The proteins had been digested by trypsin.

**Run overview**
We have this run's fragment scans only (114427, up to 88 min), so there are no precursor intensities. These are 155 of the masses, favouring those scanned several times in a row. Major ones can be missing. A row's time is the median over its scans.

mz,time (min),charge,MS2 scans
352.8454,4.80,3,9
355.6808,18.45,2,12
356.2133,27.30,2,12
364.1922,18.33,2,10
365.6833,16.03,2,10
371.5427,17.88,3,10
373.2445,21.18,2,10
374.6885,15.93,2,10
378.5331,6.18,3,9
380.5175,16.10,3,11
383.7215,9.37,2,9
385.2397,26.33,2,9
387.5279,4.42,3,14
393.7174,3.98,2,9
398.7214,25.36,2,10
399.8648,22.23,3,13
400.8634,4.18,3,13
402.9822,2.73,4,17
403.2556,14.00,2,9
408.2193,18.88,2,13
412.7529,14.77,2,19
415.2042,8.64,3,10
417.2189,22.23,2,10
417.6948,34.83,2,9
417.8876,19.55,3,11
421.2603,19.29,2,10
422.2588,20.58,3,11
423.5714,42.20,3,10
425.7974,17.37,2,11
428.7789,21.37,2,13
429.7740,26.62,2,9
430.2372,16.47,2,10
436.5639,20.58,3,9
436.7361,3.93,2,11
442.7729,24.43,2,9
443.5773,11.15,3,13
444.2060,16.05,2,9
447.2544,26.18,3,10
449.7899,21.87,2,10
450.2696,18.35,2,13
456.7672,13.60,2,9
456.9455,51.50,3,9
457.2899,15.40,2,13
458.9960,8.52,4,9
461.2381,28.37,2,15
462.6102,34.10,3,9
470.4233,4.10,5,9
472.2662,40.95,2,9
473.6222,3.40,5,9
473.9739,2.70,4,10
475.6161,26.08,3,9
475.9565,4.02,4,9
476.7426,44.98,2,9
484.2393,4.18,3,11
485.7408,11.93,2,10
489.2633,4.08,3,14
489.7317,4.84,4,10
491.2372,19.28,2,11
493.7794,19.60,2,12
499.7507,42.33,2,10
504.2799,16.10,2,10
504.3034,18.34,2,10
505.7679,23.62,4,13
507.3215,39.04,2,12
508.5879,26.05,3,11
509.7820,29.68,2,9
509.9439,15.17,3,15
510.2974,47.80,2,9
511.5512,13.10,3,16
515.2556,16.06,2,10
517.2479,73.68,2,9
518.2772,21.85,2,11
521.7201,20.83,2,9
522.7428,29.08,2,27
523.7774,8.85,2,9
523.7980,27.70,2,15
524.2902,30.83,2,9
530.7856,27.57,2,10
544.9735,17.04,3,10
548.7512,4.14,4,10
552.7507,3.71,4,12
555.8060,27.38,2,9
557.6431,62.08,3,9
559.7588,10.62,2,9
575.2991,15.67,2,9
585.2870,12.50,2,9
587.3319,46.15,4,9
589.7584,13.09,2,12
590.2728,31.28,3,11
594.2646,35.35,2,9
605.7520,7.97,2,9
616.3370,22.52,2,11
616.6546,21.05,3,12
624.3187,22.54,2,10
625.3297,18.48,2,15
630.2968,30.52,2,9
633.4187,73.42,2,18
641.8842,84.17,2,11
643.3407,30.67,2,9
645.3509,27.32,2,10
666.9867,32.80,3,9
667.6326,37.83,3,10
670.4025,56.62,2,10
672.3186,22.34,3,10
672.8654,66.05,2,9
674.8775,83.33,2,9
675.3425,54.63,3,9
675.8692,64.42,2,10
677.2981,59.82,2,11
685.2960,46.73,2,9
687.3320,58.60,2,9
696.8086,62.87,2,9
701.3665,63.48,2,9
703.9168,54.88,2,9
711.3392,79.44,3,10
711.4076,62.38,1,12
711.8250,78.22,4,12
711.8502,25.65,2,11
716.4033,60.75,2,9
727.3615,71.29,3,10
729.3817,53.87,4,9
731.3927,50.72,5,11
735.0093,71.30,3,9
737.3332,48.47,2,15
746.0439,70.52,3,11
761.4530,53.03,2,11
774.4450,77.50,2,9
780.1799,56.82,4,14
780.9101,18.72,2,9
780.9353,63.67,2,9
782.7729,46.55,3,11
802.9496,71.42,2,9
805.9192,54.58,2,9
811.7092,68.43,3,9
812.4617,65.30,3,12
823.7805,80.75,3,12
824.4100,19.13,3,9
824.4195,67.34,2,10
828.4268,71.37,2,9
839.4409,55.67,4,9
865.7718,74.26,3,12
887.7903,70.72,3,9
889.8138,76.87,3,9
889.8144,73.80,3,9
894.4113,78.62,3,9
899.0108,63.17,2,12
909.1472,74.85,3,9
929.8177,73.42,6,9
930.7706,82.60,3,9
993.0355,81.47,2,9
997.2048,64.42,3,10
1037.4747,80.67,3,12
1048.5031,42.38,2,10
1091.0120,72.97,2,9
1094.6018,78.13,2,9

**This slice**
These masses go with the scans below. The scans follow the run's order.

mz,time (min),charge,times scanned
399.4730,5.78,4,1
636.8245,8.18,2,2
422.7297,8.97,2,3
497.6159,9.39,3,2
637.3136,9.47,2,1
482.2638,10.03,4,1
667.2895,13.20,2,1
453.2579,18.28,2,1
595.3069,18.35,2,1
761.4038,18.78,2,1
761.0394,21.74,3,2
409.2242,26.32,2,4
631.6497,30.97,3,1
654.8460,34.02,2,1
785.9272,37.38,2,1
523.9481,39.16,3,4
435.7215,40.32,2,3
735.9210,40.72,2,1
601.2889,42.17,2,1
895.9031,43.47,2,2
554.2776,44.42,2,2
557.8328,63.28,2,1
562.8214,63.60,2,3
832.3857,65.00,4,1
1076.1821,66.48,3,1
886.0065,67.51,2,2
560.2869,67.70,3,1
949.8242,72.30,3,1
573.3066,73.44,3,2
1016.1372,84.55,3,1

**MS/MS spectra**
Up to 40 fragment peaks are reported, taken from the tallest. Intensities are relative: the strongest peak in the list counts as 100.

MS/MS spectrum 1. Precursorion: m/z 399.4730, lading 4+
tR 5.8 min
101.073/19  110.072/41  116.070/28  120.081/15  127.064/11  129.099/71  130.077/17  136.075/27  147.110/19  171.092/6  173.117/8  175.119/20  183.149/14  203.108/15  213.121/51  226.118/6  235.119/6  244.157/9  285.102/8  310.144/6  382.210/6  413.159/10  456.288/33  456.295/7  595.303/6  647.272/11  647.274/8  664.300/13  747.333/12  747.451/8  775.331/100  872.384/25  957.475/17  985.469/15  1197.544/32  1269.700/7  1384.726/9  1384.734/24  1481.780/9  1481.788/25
Proposed peptide: LPDKEHQYKPAIR
Estimated confidence: very strong
Interpreted peaks: 175.12 y1+, 456.30 y4+, 747.45 y6+, 1269.70 y10+, 1384.73 y11+, 1481.79 y12+, 183.15 a2+, 110.07 immonium H, 136.08 immonium Y

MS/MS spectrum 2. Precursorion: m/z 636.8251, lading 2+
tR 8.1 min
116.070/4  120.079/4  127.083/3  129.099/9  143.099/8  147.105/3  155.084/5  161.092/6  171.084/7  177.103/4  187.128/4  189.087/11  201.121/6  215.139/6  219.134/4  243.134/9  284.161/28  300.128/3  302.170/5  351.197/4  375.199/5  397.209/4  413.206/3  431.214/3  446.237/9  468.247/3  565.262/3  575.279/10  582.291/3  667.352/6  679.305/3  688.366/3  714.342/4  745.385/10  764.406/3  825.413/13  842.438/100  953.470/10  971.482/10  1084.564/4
Proposed peptide: STIEPGIEANNK
Estimated confidence: very strong
Interpreted peaks: 375.20 y3+, 446.24 y4+, 575.28 y5+, 688.37 y6+, 745.39 y7+, 842.44 y8+, 971.48 y9+, 1084.56 y10+, 189.09 b2+, 302.17 b3+, 431.21 b4+, 825.41 y8-NH3+, 953.47 y9-H2O+, 284.16 b3-H2O+, 413.21 b4-H2O+, 161.09 a2+, 215.14 TI internal, 243.13 IE internal, 397.21 IEPG internal, 468.25 PGIEA internal, 582.29 PGIEAN internal

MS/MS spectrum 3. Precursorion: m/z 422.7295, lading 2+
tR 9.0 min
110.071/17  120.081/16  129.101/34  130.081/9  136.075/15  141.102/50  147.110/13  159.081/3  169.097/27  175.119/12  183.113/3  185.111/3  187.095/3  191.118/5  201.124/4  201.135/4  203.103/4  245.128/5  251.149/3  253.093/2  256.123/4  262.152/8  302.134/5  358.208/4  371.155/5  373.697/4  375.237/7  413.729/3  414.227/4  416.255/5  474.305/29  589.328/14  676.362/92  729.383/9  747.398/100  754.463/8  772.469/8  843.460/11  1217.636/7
Proposed peptide: PASDVLSR
Estimated confidence: very strong
Interpreted peaks: 175.12 y1+, 262.15 y2+, 375.24 y3+, 474.31 y4+, 589.33 y5+, 676.36 y6+, 747.40 y7+, 169.10 b2+, 371.16 b4+, 245.13 y2-NH3+, 358.21 y3-NH3+, 729.38 y7-H2O+, 141.10 a2+, 413.73 precursor-H2O++, 183.11 LS-H2O internal, 201.12 LS internal, 302.13 SDV internal

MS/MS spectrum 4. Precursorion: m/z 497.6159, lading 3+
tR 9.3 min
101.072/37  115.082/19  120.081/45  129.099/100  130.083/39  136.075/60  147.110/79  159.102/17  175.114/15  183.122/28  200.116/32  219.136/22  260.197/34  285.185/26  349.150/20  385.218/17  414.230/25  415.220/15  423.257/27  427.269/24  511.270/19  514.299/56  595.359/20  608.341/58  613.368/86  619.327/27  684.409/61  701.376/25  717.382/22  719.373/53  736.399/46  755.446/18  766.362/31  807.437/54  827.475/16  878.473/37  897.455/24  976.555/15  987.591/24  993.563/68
Proposed peptide: KAQVSVAAQNAYLK
Estimated confidence: very strong
Interpreted peaks: 260.20 y2+, 423.26 y3+, 608.34 y5+, 736.40 y6+, 807.44 y7+, 878.47 y8+, 427.27 b4+, 514.30 b5+, 613.37 b6+, 684.41 b7+, 755.45 b8+, 719.37 y6-NH3+, 595.36 b6-H2O+, 349.15 NAY internal, 101.07 immonium Q, 136.08 immonium Y

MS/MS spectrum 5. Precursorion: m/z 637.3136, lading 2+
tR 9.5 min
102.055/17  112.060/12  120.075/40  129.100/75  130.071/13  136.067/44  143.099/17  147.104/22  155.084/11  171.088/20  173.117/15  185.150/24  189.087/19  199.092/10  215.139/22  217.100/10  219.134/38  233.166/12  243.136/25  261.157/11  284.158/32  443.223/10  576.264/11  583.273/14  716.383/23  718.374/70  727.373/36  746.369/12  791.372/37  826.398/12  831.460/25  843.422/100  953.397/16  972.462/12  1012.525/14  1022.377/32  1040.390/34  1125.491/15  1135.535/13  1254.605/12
Relative to scan 2, the neutral mass is about 0.98 Da heavier. The peaks in common include that scan's b2+. Moved by the same mass: that scan's y5+ to 576.26, y7+ to 746.37, y8+ to 843.42, y9+ to 972.46.
Proposed peptide: STIEPGIEAN[+0.9840]NK
Estimated confidence: strong
Alternatives: STIEPGIEANN[+0.9840]K (very weak)
Interpreted peaks (best match): 261.16 y2+, 576.26 y5+, 746.37 y7+, 843.42 y8+, 972.46 y9+, 189.09 b2+, 826.40 y8-NH3+, 284.16 b3-H2O+, 583.27 PGIEAN[+0.9840] internal, 102.06 immonium E

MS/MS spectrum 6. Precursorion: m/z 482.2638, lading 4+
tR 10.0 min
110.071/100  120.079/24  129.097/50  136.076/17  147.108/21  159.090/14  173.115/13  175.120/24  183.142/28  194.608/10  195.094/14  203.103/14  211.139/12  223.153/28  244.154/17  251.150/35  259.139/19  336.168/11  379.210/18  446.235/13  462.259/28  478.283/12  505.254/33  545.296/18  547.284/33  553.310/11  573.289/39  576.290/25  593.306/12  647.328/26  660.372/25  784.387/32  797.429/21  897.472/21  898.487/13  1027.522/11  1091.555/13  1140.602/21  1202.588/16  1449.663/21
Proposed peptide: HLHGQPILETHLTAAER with an M+3 precursor
Estimated confidence: very strong
Interpreted peaks: 175.12 y1+, 446.24 y4+, 547.28 y5+, 660.37 y6+, 797.43 y7+, 1027.52 y9+, 1140.60 y10+, 251.15 b2+, 194.61 b3++, 573.29 b5+, 505.25 y9-H2O++, 223.15 a2+, 545.30 a5+, 110.07 immonium H

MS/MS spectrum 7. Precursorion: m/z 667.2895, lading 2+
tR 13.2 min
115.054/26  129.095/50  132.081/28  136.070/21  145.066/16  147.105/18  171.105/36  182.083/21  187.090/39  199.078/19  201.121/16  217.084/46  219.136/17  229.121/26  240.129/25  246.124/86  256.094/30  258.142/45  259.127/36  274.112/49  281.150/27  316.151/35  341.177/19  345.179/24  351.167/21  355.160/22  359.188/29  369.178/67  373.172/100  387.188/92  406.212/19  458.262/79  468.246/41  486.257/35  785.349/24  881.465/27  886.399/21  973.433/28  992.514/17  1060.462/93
Proposed peptide: SWSSTSYEMQK
Estimated confidence: very strong
Interpreted peaks: 406.21 y3+, 785.35 y6+, 886.40 y7+, 973.43 y8+, 1060.46 y9+, 258.14 y2-NH3+, 246.12 a2+

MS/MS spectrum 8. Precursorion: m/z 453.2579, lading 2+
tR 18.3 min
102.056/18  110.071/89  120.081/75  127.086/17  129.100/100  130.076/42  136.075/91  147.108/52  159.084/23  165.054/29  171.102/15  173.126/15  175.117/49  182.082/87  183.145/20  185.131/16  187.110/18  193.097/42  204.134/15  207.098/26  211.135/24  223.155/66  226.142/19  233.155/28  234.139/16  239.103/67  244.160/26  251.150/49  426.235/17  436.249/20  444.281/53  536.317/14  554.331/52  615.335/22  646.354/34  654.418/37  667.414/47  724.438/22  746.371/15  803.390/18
Proposed peptide: KPNTLIGY
Estimated confidence: weak
Interpreted peaks: 182.08 y1+, 239.10 y2+, 554.33 b5+, 667.41 b6+, 724.44 b7+, 536.32 b5-H2O+, 426.24 PNTL internal, 136.08 immonium Y

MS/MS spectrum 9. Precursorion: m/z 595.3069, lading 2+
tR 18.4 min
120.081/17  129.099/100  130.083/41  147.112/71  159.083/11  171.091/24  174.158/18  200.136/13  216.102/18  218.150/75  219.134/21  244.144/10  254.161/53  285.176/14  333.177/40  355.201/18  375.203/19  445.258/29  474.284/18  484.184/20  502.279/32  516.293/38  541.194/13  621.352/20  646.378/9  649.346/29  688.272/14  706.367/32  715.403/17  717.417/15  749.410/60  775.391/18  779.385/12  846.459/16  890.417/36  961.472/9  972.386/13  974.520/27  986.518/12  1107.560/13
Proposed peptide: NTGAEAVESALK
Estimated confidence: strong
Interpreted peaks: 147.11 y1+, 646.38 y6+, 717.42 y7+, 846.46 y8+, 974.52 y10+, 216.10 b2+

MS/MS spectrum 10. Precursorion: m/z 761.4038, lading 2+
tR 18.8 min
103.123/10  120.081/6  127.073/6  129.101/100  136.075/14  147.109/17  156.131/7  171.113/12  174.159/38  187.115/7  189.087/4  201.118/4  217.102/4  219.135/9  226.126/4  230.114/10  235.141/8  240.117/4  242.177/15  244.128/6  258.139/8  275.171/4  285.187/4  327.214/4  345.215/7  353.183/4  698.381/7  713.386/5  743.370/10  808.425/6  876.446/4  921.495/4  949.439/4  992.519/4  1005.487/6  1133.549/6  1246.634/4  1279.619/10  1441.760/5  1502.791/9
Proposed peptide: KIDENLYEQIQK with an M+1 precursor
Estimated confidence: very strong
Interpreted peaks: 275.17 y2+, 808.43 y6+, 1279.62 y10+, 713.39 b6+, 876.45 b7+, 1005.49 b8+, 1133.55 b9+, 1246.63 b10+, 129.10 y1-H2O+, 136.08 immonium Y

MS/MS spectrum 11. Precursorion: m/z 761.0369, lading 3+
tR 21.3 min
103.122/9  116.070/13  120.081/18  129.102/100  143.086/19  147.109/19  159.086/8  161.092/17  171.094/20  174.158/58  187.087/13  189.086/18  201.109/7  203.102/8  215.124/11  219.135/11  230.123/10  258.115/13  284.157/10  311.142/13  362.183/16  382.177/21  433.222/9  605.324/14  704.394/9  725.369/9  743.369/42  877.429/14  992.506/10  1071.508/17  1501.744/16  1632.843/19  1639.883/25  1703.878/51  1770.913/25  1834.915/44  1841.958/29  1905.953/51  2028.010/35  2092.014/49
Proposed peptide: STGEAMAM[+15.9949]GERPSAALVSAAASAK with an M+1 precursor
Estimated confidence: weak
Alternatives: STGEAMAMGERP[+15.9949]SAALVSAAASAK with an M+1 precursor (very weak); STGEAM[+15.9949]AMGERPSAALVSAAASAK with an M+1 precursor (very weak)
Interpreted peaks (best match): 605.32 y7+, 704.39 y8+, 1632.84 y17+, 1703.88 y18+, 1834.92 y19+, 1905.95 y20+, 2092.01 y22+, 189.09 b2+, 129.10 y1-H2O+, 215.12 y5-H2O++, 1639.88 y18-CH4SO+, 1770.91 y19-CH4SO+, 1841.96 y20-CH4SO+, 2028.01 y22-CH4SO+, 161.09 a2+

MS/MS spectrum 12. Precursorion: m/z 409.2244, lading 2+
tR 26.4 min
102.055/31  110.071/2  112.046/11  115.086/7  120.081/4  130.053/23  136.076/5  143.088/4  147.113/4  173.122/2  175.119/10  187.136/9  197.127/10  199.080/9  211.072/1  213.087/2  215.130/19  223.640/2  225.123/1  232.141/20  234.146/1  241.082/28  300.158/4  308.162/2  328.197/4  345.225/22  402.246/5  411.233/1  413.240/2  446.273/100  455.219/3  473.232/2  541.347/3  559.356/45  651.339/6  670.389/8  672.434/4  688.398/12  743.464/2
Proposed peptide: EELTLGR
Estimated confidence: strong
Interpreted peaks: 175.12 y1+, 232.14 y2+, 345.23 y3+, 446.27 y4+, 223.64 y4++, 559.36 y5+, 688.40 y6+, 328.20 y3-NH3+, 541.35 y5-H2O+, 670.39 y6-H2O+, 241.08 b2-H2O+, 455.22 b4-H2O+, 102.06 a1+

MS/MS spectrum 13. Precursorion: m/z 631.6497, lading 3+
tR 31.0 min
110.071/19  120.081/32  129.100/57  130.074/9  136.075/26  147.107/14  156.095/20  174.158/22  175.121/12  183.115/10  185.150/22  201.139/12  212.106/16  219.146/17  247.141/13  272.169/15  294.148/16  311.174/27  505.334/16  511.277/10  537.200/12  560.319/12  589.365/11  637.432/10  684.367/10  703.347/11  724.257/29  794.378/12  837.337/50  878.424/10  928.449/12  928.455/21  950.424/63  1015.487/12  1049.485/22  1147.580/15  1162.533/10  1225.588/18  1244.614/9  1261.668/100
Proposed peptide: FSRPSTTHTFRSDTPR
Estimated confidence: moderate
Interpreted peaks: 175.12 y1+, 272.17 y2+, 1015.49 b9+, 703.35 b12++, 110.07 immonium H, 120.08 immonium F

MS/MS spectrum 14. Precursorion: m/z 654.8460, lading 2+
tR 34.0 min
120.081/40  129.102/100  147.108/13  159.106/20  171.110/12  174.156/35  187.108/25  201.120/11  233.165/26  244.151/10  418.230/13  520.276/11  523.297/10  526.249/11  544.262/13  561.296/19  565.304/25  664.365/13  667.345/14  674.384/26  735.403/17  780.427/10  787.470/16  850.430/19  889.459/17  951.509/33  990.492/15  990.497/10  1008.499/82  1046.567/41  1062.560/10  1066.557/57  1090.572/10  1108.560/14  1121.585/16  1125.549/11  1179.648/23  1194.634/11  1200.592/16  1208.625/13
Proposed peptide: VSIGTDAVFAAEK with an M+1 precursor
Estimated confidence: very strong
Interpreted peaks: 418.23 y4+, 565.30 y5+, 664.37 y6+, 735.40 y7+, 850.43 y8+, 1008.50 y10+, 1121.59 y11+, 561.30 y11++, 1208.63 y12+, 187.11 b2+, 129.10 y1-H2O+, 990.49 y10-H2O+, 120.08 immonium F

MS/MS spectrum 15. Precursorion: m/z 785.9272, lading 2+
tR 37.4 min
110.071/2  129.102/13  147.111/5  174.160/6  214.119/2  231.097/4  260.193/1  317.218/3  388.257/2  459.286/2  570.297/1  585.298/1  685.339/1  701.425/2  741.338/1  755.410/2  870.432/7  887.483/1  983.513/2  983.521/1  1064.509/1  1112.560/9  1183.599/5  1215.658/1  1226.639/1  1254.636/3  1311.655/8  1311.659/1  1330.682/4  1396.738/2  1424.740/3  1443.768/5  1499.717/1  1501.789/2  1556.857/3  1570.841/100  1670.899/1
Proposed peptide: AIRDEVADLEAAGIK
Estimated confidence: very strong
Interpreted peaks: 147.11 y1+, 260.19 y2+, 317.22 y3+, 388.26 y4+, 459.29 y5+, 701.43 y7+, 887.48 y9+, 585.30 b5+, 755.41 b7+, 870.43 b8+, 983.51 b9+, 1112.56 b10+, 1183.60 b11+, 1254.64 b12+, 1311.66 b13+, 1424.74 b14+, 129.10 y1-H2O+, 1226.64 a12+, 1396.74 a14+, 1570.84 precursor+

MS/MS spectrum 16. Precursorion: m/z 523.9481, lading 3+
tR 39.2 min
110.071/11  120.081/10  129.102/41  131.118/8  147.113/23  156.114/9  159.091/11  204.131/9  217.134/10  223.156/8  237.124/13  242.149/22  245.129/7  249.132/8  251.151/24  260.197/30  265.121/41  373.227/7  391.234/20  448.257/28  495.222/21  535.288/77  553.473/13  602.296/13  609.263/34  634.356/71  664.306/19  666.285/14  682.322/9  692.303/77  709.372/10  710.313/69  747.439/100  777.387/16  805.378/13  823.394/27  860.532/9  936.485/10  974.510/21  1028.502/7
Proposed peptide: HLEDNTLLVSGPFK
Estimated confidence: very strong
Interpreted peaks: 147.11 y1+, 391.23 y3+, 448.26 y4+, 535.29 y5+, 634.36 y6+, 747.44 y7+, 860.53 y8+, 251.15 b2+, 495.22 b4+, 609.26 b5+, 710.31 b6+, 823.39 b7+, 936.49 b8+, 129.10 y1-H2O+, 373.23 y3-H2O+, 692.30 b6-H2O+, 805.38 b7-H2O+, 223.16 a2+, 217.13 PF-CO internal, 245.13 PF internal, 110.07 immonium H, 120.08 immonium F

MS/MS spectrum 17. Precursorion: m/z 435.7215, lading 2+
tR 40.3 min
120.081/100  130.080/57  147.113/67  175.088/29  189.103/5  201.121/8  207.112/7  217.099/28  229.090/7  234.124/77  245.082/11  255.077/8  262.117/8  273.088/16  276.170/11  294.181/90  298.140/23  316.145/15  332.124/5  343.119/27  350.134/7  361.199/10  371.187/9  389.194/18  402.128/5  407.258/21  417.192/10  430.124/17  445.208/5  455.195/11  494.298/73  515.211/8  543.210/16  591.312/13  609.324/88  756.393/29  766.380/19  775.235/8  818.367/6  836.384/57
Proposed peptide: NFDSLFK
Estimated confidence: very strong
Interpreted peaks: 147.11 y1+, 294.18 y2+, 494.30 y4+, 609.32 y5+, 756.39 y6+, 262.12 b2+, 276.17 y2-H2O+, 591.31 y5-H2O+, 234.12 a2+, 201.12 SL internal, 332.12 FDS-H2O internal, 350.13 FDS internal, 120.08 immonium F

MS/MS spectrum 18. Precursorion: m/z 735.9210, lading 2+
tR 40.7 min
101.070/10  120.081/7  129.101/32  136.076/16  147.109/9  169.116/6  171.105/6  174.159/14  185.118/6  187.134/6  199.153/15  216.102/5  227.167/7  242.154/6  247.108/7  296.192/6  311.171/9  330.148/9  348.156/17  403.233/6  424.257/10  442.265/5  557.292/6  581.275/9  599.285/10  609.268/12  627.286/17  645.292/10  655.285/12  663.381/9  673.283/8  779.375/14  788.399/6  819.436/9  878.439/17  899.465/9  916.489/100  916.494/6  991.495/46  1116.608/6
Proposed peptide: LLQSLPPTFNVNK
Estimated confidence: strong
Interpreted peaks: 819.44 y7+, 916.49 y8+, 1116.61 y10+, 442.27 b4+, 129.10 y1-H2O+, 899.47 y8-NH3+, 424.26 b4-H2O+, 101.07 immonium Q, 120.08 immonium F

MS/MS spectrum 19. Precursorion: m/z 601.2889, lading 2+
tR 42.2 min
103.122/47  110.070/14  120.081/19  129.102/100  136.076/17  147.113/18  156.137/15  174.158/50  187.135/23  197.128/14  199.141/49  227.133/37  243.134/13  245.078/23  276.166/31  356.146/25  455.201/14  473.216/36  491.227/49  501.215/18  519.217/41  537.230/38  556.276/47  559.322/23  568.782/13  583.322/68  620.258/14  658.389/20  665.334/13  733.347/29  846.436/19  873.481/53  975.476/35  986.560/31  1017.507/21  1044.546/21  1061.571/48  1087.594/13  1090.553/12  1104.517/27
Proposed peptide: PEEILNDDTR
Estimated confidence: very strong
Interpreted peaks: 276.17 y2+, 620.26 y5+, 733.35 y6+, 846.44 y7+, 975.48 y8+, 1104.52 y9+, 356.15 b3+

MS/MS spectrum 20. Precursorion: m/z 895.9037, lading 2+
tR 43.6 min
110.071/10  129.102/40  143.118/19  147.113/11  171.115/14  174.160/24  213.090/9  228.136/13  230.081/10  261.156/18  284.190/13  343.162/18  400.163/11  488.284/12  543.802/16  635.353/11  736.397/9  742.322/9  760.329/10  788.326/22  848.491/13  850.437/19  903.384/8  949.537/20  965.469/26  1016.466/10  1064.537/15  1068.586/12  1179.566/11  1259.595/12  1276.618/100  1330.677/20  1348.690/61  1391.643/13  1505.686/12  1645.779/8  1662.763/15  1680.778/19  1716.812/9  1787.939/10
Proposed peptide: not identified
Several fragments fit a peptide of similar m/z: GLINDPDVDNTFNINK (2+, m/z 894.94): 147.11 y1+, 261.16 y2+, 488.28 y4+, 635.35 y5+, 736.40 y6+, 850.44 y7+, 965.47 y8+, 1064.54 y9+, 1179.57 y10+, 1276.62 y11+, 1391.64 y12+, 1505.69 y13+

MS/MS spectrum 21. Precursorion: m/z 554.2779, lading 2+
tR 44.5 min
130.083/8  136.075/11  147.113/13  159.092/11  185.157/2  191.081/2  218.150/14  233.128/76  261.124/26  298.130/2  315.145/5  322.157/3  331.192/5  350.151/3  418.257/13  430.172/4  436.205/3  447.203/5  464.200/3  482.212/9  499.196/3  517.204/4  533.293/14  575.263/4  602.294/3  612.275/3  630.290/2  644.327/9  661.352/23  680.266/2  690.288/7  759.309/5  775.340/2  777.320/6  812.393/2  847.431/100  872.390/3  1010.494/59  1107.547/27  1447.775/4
Proposed peptide: PYWQDSIAK
Estimated confidence: very strong
Interpreted peaks: 147.11 y1+, 218.15 y2+, 533.29 y5+, 661.35 y6+, 847.43 y7+, 1010.49 y8+, 261.12 b2+, 447.20 b3+, 575.26 b4+, 690.29 b5+, 777.32 b6+, 644.33 y6-NH3+, 759.31 b6-H2O+, 872.39 b7-H2O+, 233.13 a2+, 1107.55 precursor+, 315.15 WQ internal, 322.16 YW-CO internal, 350.15 YW internal, 430.17 WQD internal, 517.20 WQDS internal, 136.08 immonium Y, 159.09 immonium W

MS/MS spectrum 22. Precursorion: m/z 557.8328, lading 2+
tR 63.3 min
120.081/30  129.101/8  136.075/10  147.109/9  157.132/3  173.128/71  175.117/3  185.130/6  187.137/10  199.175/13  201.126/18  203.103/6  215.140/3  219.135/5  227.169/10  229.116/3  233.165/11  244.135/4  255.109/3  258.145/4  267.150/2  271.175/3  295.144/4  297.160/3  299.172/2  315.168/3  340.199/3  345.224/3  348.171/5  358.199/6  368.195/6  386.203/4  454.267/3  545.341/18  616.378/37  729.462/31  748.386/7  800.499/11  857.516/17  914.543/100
Proposed peptide: SLGGALASLLGR
Estimated confidence: very strong
Interpreted peaks: 175.12 y1+, 345.22 y3+, 545.34 y5+, 616.38 y6+, 729.46 y7+, 800.50 y8+, 857.52 y9+, 914.54 y10+, 201.13 b2+, 258.15 b3+, 315.17 b4+, 386.20 b5+, 297.16 b4-H2O+, 368.20 b5-H2O+, 173.13 a2+, 157.13 AL-CO internal, 185.13 AL internal, 299.17 LGGA internal

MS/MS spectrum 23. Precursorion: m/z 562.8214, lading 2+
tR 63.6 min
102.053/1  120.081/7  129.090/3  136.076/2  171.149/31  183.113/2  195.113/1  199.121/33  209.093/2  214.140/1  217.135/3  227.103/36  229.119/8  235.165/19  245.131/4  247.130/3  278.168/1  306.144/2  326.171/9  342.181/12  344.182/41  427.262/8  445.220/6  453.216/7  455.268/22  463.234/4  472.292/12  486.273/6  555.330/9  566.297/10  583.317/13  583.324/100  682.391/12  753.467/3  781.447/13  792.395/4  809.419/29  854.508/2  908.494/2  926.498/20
Proposed peptide: no peptide assigned

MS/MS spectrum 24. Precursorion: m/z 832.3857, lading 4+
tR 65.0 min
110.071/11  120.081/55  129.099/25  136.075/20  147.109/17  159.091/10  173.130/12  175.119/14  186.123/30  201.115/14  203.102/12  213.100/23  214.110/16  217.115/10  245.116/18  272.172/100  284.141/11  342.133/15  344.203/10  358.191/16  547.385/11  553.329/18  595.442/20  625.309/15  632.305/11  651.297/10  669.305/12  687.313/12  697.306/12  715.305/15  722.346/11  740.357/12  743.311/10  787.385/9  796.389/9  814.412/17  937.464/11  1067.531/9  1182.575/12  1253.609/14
Proposed peptide: NVEESNVDPDELLFDDELADESLLTHDPR
Estimated confidence: weak
Interpreted peaks: 175.12 y1+, 272.17 y2+, 625.31 y5+, 1182.58 y10+, 1253.61 y11+, 186.12 a2+, 110.07 immonium H, 120.08 immonium F

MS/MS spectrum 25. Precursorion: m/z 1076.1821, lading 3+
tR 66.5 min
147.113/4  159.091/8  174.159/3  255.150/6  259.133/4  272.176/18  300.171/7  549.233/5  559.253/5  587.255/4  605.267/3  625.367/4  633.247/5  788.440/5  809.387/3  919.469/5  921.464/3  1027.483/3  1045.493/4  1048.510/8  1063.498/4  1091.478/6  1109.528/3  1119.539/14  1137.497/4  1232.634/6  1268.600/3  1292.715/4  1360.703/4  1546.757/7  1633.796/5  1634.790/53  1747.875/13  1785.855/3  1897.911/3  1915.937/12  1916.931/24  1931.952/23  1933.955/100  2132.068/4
Proposed peptide: unassigned

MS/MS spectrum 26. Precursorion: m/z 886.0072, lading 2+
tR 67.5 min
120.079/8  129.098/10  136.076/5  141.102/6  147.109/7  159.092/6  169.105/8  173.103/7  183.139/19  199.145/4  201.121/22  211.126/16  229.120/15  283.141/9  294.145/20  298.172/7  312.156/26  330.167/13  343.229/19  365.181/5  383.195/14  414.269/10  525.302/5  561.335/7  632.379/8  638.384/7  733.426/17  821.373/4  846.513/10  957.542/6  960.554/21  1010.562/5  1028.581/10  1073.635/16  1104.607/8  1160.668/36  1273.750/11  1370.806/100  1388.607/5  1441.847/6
Proposed peptide: EVTAPLSLNITAFAPVK
Estimated confidence: very strong
Interpreted peaks: 343.23 y3+, 414.27 y4+, 561.34 y5+, 632.38 y6+, 733.43 y7+, 846.51 y8+, 960.55 y9+, 1073.64 y10+, 1160.67 y11+, 1273.75 y12+, 1370.81 y13+, 1441.85 y14+, 229.12 b2+, 330.17 b3+, 312.16 b3-H2O+, 383.20 b4-H2O+, 201.12 a2+, 525.30 PLSLN internal, 638.38 PLSLNI internal, 120.08 immonium F

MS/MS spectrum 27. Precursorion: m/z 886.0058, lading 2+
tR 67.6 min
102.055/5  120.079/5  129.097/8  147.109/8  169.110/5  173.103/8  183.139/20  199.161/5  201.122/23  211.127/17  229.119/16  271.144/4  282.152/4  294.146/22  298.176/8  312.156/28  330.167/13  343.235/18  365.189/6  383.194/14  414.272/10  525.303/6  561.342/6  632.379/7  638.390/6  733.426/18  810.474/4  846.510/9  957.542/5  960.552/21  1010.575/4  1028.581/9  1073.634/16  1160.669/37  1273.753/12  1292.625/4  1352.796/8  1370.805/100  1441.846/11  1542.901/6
Same precursor as scan 26 and at about the same time. The peaks in common include scan 26's y7+, y8+, y9+, y10+, y11+, y12+, y13+ and y14+.
Proposed peptide: EVTAPLSLNITAFAPVK
Estimated confidence: very strong
Interpreted peaks: 343.24 y3+, 414.27 y4+, 561.34 y5+, 632.38 y6+, 733.43 y7+, 846.51 y8+, 960.55 y9+, 1073.63 y10+, 1160.67 y11+, 1273.75 y12+, 1370.81 y13+, 1441.85 y14+, 1542.90 y15+, 229.12 b2+, 330.17 b3+, 1352.80 y13-H2O+, 312.16 b3-H2O+, 383.19 b4-H2O+, 102.06 a1+, 201.12 a2+, 298.18 PLS internal, 525.30 PLSLN internal, 638.39 PLSLNI internal, 120.08 immonium F

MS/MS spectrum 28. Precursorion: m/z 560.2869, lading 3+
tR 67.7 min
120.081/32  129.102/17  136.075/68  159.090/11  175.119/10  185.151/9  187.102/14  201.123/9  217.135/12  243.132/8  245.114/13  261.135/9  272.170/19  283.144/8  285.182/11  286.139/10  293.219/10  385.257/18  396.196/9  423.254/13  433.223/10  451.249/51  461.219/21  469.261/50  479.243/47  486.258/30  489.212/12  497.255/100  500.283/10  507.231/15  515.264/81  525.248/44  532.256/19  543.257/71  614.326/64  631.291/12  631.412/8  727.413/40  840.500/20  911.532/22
Proposed peptide: GDYFGEVALLNDLPR
Estimated confidence: very strong
Interpreted peaks: 175.12 y1+, 272.17 y2+, 385.26 y3+, 500.28 y4+, 614.33 y5+, 727.41 y6+, 840.50 y7+, 911.53 y8+, 286.14 GEV internal, 120.08 immonium F, 136.08 immonium Y

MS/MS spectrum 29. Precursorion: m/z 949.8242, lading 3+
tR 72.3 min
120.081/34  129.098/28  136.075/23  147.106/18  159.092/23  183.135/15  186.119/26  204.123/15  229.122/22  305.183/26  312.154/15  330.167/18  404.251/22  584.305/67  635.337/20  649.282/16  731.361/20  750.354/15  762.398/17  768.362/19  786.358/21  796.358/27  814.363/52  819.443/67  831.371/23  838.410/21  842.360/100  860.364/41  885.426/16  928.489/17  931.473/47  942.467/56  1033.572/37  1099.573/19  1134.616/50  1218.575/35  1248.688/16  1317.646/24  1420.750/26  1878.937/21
Proposed peptide: LPTAAVFDLGGGSTQIVFEPNFPPNEK with an M+2 precursor
Estimated confidence: weak
Interpreted peaks: 584.31 y5+, 731.36 y6+, 942.47 y8+, 1218.58 y10+, 1317.65 y11+, 1099.57 b12+, 120.08 immonium F

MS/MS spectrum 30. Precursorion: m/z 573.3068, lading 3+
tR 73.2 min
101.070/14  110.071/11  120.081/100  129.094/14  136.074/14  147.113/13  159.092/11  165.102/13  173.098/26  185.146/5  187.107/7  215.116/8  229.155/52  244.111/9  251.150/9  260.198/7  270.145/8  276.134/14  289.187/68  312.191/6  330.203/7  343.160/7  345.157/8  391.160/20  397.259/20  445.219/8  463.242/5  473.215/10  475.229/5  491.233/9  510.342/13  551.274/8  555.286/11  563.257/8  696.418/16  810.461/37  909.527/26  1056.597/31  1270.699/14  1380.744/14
Proposed peptide: TAFQDVFVNWLHIK
Estimated confidence: very strong
Interpreted peaks: 147.11 y1+, 260.20 y2+, 397.26 y3+, 510.34 y4+, 696.42 y5+, 810.46 y6+, 909.53 y7+, 1056.60 y8+, 1270.70 y10+, 1380.74 y11-H2O+, 251.15 LH internal, 276.13 FQ internal, 343.16 QDV internal, 391.16 FQD internal, 551.27 NWLH internal, 101.07 immonium Q, 110.07 immonium H, 120.08 immonium F, 159.09 immonium W

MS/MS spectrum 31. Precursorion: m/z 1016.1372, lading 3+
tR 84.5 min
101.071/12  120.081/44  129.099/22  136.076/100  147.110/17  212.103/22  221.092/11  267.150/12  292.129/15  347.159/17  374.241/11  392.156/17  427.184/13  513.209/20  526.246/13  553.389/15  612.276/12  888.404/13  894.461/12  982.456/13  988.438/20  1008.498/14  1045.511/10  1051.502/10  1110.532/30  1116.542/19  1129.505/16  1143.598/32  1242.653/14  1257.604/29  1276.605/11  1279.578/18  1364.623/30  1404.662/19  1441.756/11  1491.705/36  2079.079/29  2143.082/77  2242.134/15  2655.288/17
Proposed peptide: YGGNPDVDVAYQYLSFFTDDDEFLKK
Estimated confidence: strong
Interpreted peaks: 147.11 y1+, 894.46 y7+, 1110.53 y9+, 1257.60 y10+, 1404.66 y11+, 1491.71 y12+, 2655.29 y22+, 221.09 b2+, 392.16 b4+, 988.44 b10+, 1279.58 b12+, 212.10 NP internal, 292.13 YQ internal, 427.18 PDVD internal, 101.07 immonium Q, 120.08 immonium F, 136.08 immonium Y

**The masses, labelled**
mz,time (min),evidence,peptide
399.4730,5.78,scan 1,LPDKEHQYKPAIR
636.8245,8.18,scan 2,STIEPGIEANNK
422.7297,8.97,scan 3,PASDVLSR
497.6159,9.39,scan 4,KAQVSVAAQNAYLK
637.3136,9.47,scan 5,STIEPGIEAN[+0.9840]NK (site uncertain)
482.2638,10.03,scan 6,HLHGQPILETHLTAAER with an M+3 precursor
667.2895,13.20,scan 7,SWSSTSYEMQK
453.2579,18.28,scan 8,KPNTLIGY (uncertain)
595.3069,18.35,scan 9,NTGAEAVESALK
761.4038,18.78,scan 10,KIDENLYEQIQK with an M+1 precursor
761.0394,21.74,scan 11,STGEAMAM[+15.9949]GERPSAALVSAAASAK with an M+1 precursor (only a guess)
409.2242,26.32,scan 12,EELTLGR
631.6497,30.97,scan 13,FSRPSTTHTFRSDTPR (uncertain)
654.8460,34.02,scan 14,VSIGTDAVFAAEK with an M+1 precursor
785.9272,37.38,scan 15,AIRDEVADLEAAGIK
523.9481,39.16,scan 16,HLEDNTLLVSGPFK
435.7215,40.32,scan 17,NFDSLFK
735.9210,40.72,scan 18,LLQSLPPTFNVNK
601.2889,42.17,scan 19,PEEILNDDTR
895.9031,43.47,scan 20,unknown
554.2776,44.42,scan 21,PYWQDSIAK
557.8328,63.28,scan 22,SLGGALASLLGR
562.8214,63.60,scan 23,unknown
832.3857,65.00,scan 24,NVEESNVDPDELLFDDELADESLLTHDPR (uncertain)
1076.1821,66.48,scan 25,unknown
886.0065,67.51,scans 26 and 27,EVTAPLSLNITAFAPVK
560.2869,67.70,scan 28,GDYFGEVALLNDLPR
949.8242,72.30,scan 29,LPTAAVFDLGGGSTQIVFEPNFPPNEK with an M+2 precursor (uncertain)
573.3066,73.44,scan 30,TAFQDVFVNWLHIK
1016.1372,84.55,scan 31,YGGNPDVDVAYQYLSFFTDDDEFLKK